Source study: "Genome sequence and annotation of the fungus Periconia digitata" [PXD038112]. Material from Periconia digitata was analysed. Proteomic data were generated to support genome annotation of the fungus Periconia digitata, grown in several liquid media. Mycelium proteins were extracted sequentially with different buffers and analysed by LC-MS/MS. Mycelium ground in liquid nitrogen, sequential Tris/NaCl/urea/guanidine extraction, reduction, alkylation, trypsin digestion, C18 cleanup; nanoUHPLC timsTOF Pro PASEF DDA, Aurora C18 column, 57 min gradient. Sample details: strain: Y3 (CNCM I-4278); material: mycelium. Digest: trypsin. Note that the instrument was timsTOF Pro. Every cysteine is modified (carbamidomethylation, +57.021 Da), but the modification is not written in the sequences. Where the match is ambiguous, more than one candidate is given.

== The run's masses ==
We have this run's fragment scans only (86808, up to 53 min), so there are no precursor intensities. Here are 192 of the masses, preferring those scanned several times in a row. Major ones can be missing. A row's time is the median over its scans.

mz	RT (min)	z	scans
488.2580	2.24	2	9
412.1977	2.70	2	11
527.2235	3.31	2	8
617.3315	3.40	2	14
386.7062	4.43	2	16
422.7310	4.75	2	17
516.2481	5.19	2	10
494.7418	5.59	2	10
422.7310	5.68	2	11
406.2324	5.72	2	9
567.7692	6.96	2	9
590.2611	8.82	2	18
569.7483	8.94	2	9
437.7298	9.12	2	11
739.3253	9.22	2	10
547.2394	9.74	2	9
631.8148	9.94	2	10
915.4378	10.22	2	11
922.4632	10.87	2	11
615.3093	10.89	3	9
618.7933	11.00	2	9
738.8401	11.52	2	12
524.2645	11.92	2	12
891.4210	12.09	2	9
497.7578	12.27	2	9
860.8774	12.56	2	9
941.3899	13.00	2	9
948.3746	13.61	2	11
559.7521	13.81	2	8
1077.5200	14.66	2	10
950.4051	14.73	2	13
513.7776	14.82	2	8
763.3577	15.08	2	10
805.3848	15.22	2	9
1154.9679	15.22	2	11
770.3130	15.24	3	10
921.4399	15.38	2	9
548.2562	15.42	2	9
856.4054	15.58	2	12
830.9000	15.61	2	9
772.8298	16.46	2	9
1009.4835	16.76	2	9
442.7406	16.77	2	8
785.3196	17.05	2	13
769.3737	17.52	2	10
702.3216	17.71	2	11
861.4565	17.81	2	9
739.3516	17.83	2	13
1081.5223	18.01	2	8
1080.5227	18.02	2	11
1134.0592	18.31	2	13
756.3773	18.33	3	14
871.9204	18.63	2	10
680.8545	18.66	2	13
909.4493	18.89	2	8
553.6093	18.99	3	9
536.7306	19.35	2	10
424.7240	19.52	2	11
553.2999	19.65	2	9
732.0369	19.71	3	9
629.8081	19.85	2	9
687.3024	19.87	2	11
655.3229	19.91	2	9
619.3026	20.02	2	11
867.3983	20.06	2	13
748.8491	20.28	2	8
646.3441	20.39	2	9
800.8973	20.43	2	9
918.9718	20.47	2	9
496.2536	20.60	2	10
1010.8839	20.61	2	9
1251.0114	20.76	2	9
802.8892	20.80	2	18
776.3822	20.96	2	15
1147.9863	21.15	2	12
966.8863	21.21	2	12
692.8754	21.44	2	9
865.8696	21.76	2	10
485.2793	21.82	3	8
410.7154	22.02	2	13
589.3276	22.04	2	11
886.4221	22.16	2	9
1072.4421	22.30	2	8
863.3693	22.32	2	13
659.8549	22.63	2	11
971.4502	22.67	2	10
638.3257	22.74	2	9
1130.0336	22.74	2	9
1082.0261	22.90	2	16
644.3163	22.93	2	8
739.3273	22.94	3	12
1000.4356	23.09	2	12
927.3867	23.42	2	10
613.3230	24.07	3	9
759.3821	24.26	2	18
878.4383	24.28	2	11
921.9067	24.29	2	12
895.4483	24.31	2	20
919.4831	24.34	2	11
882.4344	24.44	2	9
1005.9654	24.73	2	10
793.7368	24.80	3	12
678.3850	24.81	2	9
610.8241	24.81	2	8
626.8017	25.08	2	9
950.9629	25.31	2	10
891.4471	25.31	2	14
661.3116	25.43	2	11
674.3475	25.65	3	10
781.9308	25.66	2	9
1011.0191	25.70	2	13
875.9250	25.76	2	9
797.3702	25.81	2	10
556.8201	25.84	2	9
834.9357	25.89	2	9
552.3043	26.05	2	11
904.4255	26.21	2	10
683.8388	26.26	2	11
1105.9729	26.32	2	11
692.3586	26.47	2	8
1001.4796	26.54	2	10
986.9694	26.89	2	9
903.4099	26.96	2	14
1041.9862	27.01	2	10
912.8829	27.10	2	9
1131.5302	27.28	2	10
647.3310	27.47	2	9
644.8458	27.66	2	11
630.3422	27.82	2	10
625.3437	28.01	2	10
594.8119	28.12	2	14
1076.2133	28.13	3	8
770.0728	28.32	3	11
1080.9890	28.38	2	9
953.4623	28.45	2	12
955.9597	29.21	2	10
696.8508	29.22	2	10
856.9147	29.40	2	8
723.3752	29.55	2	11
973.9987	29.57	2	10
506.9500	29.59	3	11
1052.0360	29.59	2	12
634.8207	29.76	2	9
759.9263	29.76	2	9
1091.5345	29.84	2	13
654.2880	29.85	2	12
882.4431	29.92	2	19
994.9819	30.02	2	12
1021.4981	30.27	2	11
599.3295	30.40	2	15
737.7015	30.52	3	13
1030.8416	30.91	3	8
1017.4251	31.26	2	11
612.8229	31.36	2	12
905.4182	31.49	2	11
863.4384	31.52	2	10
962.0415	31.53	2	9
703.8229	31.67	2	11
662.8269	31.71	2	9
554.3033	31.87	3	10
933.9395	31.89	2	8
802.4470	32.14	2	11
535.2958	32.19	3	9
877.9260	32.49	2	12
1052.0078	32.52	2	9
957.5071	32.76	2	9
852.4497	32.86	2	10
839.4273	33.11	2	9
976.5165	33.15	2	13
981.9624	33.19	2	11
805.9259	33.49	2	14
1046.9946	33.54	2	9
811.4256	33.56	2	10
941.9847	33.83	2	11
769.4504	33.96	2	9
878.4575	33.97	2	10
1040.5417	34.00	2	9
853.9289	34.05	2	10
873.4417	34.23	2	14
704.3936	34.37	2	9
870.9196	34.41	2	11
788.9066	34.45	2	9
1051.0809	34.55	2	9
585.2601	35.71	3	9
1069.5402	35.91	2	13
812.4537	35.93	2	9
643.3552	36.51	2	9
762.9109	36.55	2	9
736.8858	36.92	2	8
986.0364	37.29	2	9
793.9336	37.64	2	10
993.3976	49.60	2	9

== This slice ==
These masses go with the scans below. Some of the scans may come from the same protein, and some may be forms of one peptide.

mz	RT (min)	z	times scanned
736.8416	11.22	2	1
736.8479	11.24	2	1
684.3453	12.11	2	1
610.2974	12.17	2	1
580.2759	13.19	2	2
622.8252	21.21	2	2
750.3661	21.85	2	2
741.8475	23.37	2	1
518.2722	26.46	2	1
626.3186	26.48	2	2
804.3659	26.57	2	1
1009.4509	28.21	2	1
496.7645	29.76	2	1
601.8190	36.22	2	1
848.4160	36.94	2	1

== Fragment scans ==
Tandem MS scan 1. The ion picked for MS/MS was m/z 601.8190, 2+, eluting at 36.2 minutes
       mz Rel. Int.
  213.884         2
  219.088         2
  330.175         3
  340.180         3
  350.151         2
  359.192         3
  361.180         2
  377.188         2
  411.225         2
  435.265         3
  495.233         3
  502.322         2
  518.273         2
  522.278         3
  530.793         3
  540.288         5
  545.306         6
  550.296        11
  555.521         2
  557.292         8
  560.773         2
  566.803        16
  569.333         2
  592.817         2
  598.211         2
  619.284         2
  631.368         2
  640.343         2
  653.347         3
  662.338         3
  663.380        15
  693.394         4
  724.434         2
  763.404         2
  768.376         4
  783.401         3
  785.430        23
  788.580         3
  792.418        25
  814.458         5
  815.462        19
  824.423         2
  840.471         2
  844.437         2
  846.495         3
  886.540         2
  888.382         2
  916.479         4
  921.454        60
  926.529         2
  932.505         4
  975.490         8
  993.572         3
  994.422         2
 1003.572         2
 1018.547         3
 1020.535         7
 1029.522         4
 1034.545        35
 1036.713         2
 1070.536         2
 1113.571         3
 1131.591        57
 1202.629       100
Peptide: APLEELDFLR (high)
Protein: Amidohydrolase-related domain-containing protein (PDIGIT_LOCUS12984, A0A9W4UPN9)
What each peak is:
1202.629	precursor
921.454	y7
1131.591	y9
1034.545	y8
792.418	y6
663.380	y5
550.296	y4
557.292	y9-H2O^2
768.376	b7
653.347	b6
435.265	y3
1113.571	y9-H2O
592.817	precursor-H2O^2
411.225	b4

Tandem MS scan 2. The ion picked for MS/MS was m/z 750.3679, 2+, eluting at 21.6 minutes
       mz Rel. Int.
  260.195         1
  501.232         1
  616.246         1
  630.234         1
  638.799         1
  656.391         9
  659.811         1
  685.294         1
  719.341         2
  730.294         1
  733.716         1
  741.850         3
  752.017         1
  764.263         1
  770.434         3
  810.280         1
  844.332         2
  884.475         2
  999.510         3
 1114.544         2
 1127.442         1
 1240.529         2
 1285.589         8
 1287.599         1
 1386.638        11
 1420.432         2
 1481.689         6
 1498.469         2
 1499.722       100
Peptide: LTGDNDNNPDAILK (high)
Protein: FAD/NAD(P)-binding domain-containing protein (PDIGIT_LOCUS7704, A0A9W4XRA5)
What each peak is:
1499.722	precursor
1386.638	y13
656.391	y6
1285.589	y12
741.850	precursor-NH3^2
770.434	y7
999.510	y9
844.332	b8
1240.529	b12
884.475	y8
260.195	y2
1127.442	b11
730.294	b7
616.246	b6
501.232	b5

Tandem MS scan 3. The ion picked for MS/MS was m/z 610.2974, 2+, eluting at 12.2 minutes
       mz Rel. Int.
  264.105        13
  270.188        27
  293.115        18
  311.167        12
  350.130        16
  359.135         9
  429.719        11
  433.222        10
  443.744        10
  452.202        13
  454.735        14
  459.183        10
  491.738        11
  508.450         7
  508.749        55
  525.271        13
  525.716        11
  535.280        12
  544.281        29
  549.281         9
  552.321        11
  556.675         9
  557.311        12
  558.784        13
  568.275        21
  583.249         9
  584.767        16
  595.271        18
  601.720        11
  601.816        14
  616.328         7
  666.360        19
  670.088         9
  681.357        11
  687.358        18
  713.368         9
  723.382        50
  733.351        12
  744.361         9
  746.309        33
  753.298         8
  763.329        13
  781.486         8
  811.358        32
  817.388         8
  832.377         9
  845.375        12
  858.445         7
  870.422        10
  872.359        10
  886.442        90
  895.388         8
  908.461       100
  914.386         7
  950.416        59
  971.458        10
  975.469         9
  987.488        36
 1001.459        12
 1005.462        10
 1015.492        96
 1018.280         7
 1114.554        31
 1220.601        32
Peptide: LRPGQNGYEVS (high)
Protein: Rhodopsin domain-containing protein (PDIGIT_LOCUS8634, A0A9W4UGK4)
What each peak is:
1015.492	b9
886.442	b8
950.416	y9
723.382	b7
987.488	a9
1114.554	b10
270.188	b2
666.360	b6
350.130	internal GYE
552.321	b5
858.445	a8

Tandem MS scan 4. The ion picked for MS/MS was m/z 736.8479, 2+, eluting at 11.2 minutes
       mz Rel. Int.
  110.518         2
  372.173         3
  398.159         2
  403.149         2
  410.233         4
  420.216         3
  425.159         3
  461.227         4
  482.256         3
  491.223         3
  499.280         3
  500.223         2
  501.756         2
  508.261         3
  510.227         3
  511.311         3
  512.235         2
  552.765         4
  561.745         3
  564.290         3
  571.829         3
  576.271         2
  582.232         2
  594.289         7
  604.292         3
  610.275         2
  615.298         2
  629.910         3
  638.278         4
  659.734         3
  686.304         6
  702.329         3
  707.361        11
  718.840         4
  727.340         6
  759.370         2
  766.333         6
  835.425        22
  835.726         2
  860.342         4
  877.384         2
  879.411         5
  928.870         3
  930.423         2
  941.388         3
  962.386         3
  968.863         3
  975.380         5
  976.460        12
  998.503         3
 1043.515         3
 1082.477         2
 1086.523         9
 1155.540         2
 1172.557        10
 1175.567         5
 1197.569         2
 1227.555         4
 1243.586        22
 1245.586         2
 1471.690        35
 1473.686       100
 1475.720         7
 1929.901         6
Peptide: TQASSYQLSSSGTR (high)
Protein: Rhodopsin domain-containing protein (PDIGIT_LOCUS8634, A0A9W4UGK4)
What each peak is:
835.425	y8
1243.586	y12
707.361	y7
1172.557	y11
594.289	y6
766.333	b7
879.411	b8
638.278	b6
420.216	y4
998.503	y9
1155.540	y11-NH3
576.271	y6-H2O

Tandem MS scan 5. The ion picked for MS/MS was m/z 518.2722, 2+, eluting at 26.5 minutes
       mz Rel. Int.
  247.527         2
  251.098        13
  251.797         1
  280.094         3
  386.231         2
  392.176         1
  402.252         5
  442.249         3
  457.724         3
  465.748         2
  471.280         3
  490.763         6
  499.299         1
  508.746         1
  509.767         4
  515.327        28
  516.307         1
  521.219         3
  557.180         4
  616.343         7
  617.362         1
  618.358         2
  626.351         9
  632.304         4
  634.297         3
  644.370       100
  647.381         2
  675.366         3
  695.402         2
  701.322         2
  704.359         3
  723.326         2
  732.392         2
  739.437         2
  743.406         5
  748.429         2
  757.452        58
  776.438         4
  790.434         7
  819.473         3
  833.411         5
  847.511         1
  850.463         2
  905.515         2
Peptide: DYIEIVQR (high)
Protein: Nudix hydrolase domain-containing protein (PDIGIT_LOCUS1832, A0A9W4U4C7)
What each peak is:
644.370	y5
757.452	y6
515.327	y4
251.098	a2
626.351	y5-H2O
402.252	y3
509.767	precursor-NH3^2
521.219	b4
634.297	b5
739.437	y6-H2O
392.176	b3

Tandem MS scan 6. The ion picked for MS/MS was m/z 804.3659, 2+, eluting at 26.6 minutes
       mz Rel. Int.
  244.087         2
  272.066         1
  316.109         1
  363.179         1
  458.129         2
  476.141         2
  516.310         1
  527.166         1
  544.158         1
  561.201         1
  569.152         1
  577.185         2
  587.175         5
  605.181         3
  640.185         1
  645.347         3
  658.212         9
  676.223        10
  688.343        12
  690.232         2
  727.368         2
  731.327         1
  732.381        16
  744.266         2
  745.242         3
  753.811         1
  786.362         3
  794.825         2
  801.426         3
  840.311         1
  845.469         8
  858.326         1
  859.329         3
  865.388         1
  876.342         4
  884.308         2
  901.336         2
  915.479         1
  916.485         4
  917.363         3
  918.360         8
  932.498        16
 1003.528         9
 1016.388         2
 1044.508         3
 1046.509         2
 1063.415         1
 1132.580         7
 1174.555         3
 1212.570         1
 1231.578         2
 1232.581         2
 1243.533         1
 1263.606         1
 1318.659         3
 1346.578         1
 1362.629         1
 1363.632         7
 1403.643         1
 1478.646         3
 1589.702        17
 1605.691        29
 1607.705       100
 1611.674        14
Peptide: ECGEEASLSEELVR (high)
Protein: Nudix hydrolase domain-containing protein (PDIGIT_LOCUS1832, A0A9W4U4C7)
What each peak is:
1607.705	precursor
932.498	y8
732.381	y6
676.223	b6
1003.528	y9
658.212	b6-H2O
845.469	y7
1132.580	y10
587.175	b5-H2O
876.342	b8
605.181	b5
745.242	b7-H2O
645.347	y5
1318.659	y12
1478.646	y13
458.129	b4-H2O
577.185	a5
476.141	b4
272.066	b2-H2O
516.310	y4
316.109	internal GEE
858.326	b8-H2O
915.479	y8-NH3
731.327	y13-NH3^2
Likely interfering peptide: DQMGEENLPDISEK (2+), giving y6 688.343, b6 690.232, y7 801.426, b8 917.363, y9 1044.508

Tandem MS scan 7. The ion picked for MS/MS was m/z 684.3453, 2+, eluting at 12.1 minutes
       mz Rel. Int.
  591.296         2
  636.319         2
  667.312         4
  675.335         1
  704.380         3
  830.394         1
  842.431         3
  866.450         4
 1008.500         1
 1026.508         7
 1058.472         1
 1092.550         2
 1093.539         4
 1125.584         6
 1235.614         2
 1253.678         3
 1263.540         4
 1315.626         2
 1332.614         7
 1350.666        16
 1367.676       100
Peptide: NQVGQHLSLDEK (fairly high)
Protein: histidine kinase (PDIGIT_LOCUS12819, A0A9W4URI1)
What each peak is:
1026.508	y9
1125.584	y10
704.380	y6
591.296	y5
1008.500	y9-H2O
675.335	precursor-H2O^2

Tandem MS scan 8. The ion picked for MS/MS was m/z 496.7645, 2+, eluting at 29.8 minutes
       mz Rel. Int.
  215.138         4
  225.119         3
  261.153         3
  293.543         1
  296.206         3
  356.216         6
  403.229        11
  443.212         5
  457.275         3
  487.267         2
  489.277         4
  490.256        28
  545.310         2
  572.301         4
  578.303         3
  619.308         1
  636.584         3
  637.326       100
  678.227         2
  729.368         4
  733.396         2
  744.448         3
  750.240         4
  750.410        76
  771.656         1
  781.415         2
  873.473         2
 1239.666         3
Peptide: ELLFSVER (fairly high)
Protein: Nudix hydrolase domain-containing protein (PDIGIT_LOCUS1832, A0A9W4U4C7)
What each peak is:
637.326	y5
750.410	y6
490.256	y4
403.229	y3
356.216	b3
215.138	a2
572.301	b5-H2O
225.119	b2-H2O

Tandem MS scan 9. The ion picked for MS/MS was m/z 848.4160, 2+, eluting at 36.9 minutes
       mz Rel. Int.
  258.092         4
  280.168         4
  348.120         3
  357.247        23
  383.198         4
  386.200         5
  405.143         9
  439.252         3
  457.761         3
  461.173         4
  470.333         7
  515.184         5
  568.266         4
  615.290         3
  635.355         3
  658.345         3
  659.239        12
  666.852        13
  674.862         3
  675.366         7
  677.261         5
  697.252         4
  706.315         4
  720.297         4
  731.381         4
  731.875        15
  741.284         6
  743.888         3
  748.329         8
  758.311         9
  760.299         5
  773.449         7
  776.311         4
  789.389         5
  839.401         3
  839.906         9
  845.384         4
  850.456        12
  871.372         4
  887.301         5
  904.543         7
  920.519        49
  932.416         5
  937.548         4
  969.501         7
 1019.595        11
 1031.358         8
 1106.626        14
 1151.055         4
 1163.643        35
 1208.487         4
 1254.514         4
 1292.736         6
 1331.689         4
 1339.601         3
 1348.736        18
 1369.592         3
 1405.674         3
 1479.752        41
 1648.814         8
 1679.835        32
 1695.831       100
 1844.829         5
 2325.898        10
Peptide: SEMGQGSVFTMAIPLK (high)
Protein: histidine kinase (PDIGIT_LOCUS12819, A0A9W4URI1)
What each peak is:
1695.831	precursor
920.519	y8
1479.752	y14
1163.643	y11
357.247	y3
1348.736	y13
731.875	y14-NH3^2
1106.626	y10
659.239	b7-H2O
1019.595	y9
405.143	b4
839.906	precursor-NH3^2
758.311	b8-H2O
748.329	a8
773.449	y7
470.333	y4
515.184	b5-H2O
677.261	b7
1208.487	b12-H2O
1331.689	y13-NH3
776.311	b8
731.381	y14-H2O^2
1339.601	b13
839.401	precursor-H2O^2
674.862	y13^2
348.120	b3

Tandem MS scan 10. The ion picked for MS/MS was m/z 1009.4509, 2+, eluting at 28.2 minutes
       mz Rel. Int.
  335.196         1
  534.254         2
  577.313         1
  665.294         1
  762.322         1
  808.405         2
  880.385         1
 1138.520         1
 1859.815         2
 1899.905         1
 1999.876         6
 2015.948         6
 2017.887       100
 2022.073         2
Peptide: TGFIDMNTGDGTSGSEISTK (fairly high)
Protein: histidine kinase (PDIGIT_LOCUS12819, A0A9W4URI1)
What each peak is:
2017.887	precursor
808.405	y8
1859.815	y18
534.254	b5
665.294	b6
1138.520	y12
577.313	y5
880.385	b8
335.196	y3

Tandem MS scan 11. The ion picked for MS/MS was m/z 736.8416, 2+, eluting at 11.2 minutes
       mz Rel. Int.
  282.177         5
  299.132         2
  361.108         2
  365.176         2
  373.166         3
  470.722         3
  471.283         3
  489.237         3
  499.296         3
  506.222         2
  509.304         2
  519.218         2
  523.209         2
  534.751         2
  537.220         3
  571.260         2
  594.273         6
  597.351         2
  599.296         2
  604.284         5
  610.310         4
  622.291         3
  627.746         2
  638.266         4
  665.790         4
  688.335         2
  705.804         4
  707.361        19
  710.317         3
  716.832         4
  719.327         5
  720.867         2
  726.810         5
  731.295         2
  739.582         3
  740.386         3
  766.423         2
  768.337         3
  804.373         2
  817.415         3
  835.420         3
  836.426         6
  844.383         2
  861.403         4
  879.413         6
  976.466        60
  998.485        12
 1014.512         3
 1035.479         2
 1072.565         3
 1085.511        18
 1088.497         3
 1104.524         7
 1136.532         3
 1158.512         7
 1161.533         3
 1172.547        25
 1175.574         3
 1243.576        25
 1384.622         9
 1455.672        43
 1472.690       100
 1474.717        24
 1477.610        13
Same precursor as scan 4 and at about the same time. The peaks in common include scan 4's b6, b8, y7, y8, y9, y11 and y12.
Peptide: TQASSYQLSSSGTR (high)
Protein: Rhodopsin domain-containing protein (PDIGIT_LOCUS8634, A0A9W4UGK4)
What each peak is:
1472.690	precursor
1243.576	y12
1172.547	y11
707.361	y7
1085.511	y10
998.485	y9
879.413	b8
594.273	y6
861.403	b8-H2O
638.266	b6
817.415	y8-H2O
835.420	y8
622.291	y12^2
489.237	y5-H2O
534.751	y10-NH3^2
1035.479	b10-H2O

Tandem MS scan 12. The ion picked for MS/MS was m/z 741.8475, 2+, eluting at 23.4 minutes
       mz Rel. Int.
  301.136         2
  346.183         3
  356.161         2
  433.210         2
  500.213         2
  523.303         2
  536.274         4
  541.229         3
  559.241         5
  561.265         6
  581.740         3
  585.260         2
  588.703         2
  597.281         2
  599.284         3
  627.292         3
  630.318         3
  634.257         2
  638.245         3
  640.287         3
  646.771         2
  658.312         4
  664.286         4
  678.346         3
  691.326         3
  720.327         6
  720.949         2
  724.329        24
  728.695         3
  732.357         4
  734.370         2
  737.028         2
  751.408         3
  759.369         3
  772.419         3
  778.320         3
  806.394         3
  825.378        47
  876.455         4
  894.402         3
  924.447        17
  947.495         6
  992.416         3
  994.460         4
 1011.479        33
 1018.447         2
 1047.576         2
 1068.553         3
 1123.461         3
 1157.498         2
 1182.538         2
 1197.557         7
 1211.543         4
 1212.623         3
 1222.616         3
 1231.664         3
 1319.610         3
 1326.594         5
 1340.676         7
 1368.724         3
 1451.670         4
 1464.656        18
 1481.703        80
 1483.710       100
Peptide: GVEWSVTYQSNGR (high)
Protein: Rhodopsin domain-containing protein (PDIGIT_LOCUS8634, A0A9W4UGK4)
What each peak is:
825.378	y7
1011.479	y9
724.329	y6
924.447	y8
1197.557	y10
561.265	y5
559.241	b5
1326.594	y11
994.460	y9-NH3
658.312	b6
599.284	y10^2
759.369	b7
630.318	a6
541.229	b5-H2O
346.183	y3
433.210	y4

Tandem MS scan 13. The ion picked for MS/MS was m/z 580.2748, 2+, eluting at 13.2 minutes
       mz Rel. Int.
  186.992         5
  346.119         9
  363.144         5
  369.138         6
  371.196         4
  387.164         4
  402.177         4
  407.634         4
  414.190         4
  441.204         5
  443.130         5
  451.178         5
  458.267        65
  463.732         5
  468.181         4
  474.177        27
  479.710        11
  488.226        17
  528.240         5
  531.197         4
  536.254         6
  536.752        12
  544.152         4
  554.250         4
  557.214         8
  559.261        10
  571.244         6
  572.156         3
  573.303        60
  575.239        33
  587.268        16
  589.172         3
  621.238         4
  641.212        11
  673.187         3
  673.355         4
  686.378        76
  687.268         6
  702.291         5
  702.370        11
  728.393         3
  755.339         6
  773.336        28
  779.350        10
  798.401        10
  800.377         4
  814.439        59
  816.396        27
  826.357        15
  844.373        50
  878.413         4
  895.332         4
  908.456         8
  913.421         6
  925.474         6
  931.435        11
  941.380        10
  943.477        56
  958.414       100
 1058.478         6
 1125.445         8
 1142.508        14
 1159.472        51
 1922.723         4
Peptide: SEEQIDPSVR (high)
Protein: Rhodopsin domain-containing protein (PDIGIT_LOCUS8634, A0A9W4UGK4)
What each peak is:
686.378	y6
458.267	y4
573.303	y5
814.439	y7
943.477	y8
474.177	b4
587.268	b5
346.119	b3
925.474	y8-H2O
463.732	y8-NH3^2
528.240	y9-NH3^2
702.291	b6

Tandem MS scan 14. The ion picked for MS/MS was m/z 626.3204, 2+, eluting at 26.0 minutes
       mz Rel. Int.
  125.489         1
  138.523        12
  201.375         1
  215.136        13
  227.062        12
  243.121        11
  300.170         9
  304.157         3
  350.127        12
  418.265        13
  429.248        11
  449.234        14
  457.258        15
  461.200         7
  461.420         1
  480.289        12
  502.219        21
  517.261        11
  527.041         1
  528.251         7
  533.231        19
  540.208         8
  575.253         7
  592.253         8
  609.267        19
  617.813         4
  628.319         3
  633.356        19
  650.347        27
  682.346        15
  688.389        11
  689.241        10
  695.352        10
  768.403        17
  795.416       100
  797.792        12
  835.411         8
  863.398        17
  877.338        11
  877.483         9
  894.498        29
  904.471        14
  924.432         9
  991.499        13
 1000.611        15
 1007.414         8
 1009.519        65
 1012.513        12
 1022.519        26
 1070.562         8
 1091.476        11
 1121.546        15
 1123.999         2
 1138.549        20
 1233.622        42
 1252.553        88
Peptide: LEDVYDVTVAK (medium)
Protein: histidine kinase (PDIGIT_LOCUS12819, A0A9W4URI1), if the peptide is right
What each peak is:
795.416	y7
1009.519	y9
894.498	y8
1138.549	y10
1121.546	y10-NH3
418.265	y4
991.499	y9-H2O
215.136	a2
877.483	y8-NH3
617.813	precursor-NH3^2

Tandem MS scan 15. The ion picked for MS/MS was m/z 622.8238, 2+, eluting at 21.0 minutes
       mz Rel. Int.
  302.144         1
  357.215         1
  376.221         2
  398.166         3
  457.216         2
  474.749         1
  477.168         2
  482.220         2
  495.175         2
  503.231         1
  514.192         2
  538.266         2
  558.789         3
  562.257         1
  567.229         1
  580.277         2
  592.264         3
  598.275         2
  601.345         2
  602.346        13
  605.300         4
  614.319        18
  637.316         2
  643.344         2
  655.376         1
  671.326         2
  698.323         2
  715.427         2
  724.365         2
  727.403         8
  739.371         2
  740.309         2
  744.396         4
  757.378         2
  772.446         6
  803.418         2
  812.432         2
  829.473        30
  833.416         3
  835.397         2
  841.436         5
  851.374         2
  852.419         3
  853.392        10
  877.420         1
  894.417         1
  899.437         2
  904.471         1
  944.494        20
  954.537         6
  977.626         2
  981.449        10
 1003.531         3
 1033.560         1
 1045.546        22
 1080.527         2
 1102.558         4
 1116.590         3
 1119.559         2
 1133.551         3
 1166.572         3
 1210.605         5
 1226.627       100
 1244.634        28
Peptide: QATDGGINLEVK (high)
Protein: histidine kinase (PDIGIT_LOCUS12819, A0A9W4URI1)
What each peak is:
829.473	y8
1244.634	precursor
1045.546	y10
944.494	y9
614.319	precursor-NH3^2
602.346	y5
853.392	b9-NH3
981.449	b10-H2O
772.446	y7
1116.590	y11
852.419	b9-H2O
398.166	b4-H2O
558.789	y11^2
1080.527	b11-H2O
715.427	y6
812.432	y8-NH3
740.309	b8-NH3
357.215	y3-H2O

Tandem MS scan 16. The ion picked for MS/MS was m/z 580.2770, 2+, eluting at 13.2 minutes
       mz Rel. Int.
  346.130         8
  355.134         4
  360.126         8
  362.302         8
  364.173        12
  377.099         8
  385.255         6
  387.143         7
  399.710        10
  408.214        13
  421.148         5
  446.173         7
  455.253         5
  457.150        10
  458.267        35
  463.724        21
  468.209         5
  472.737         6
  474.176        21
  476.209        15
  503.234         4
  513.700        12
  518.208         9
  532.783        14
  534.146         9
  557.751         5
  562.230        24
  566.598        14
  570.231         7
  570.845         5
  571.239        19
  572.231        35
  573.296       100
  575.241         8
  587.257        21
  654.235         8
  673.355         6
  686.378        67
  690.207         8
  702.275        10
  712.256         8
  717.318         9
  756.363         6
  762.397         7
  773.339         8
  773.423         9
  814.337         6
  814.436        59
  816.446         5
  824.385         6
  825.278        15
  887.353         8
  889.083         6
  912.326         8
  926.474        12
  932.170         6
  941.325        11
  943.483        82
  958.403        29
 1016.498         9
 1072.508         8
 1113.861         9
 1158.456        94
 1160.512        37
Same precursor as scan 13 and at about the same time. Shared peaks include that scan's b4, b5, b6, y4, y5, y6, y7 and y8.
Peptide: SEEQIDPSVR (high)
Protein: Rhodopsin domain-containing protein (PDIGIT_LOCUS8634, A0A9W4UGK4)
What each peak is:
573.296	y5
943.483	y8
686.378	y6
814.436	y7
458.267	y4
474.176	b4
587.257	b5
463.724	y8-NH3^2
926.474	y8-NH3
457.150	b4-NH3
702.275	b6
346.130	b3
1072.508	y9
570.231	b5-NH3

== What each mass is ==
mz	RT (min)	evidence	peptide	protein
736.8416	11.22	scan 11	TQASSYQLSSSGTR	Rhodopsin domain-containing protein (A0A9W4UGK4)
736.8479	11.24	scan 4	TQASSYQLSSSGTR	Rhodopsin domain-containing protein (A0A9W4UGK4)
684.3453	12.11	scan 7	NQVGQHLSLDEK	histidine kinase (A0A9W4URI1)
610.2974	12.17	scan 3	LRPGQNGYEVS	Rhodopsin domain-containing protein (A0A9W4UGK4)
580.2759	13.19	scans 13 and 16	SEEQIDPSVR	Rhodopsin domain-containing protein (A0A9W4UGK4)
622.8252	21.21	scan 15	QATDGGINLEVK	histidine kinase (A0A9W4URI1)
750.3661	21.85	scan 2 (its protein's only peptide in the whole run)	LTGDNDNNPDAILK	FAD/NAD(P)-binding domain-containing protein (A0A9W4XRA5) (rests on one peptide)
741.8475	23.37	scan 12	GVEWSVTYQSNGR	Rhodopsin domain-containing protein (A0A9W4UGK4)
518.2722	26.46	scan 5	DYIEIVQR	Nudix hydrolase domain-containing protein (A0A9W4U4C7)
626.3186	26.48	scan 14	LEDVYDVTVAK (uncertain)	histidine kinase (A0A9W4URI1), if the peptide is right
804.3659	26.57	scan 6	ECGEEASLSEELVR	Nudix hydrolase domain-containing protein (A0A9W4U4C7)
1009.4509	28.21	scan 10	TGFIDMNTGDGTSGSEISTK	histidine kinase (A0A9W4URI1)
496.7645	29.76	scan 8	ELLFSVER	Nudix hydrolase domain-containing protein (A0A9W4U4C7)
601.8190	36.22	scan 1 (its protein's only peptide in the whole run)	APLEELDFLR	Amidohydrolase-related domain-containing protein (A0A9W4UPN9) (rests on one peptide)
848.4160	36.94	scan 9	SEMGQGSVFTMAIPLK	histidine kinase (A0A9W4URI1)

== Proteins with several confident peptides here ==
- Scans 3, 4, 11, 12, 13 and 16: 4 peptides of Rhodopsin domain-containing protein (PDIGIT_LOCUS8634, A0A9W4UGK4). These scans cover residues 93-102, 291-304, 358-368 and 395-407 of its 439 residues.
- Scans 5, 6 and 8: 3 peptides of Nudix hydrolase domain-containing protein (PDIGIT_LOCUS1832, A0A9W4U4C7). These scans cover residues 117-124, 188-201 and 297-304 of its 314 residues.
- Scans 7, 9, 10 and 15: 4 peptides of histidine kinase (PDIGIT_LOCUS12819, A0A9W4URI1). These scans cover residues 327-346, 605-616, 634-645 and 852-867 of its 1166 residues. Scan 14 may belong here too.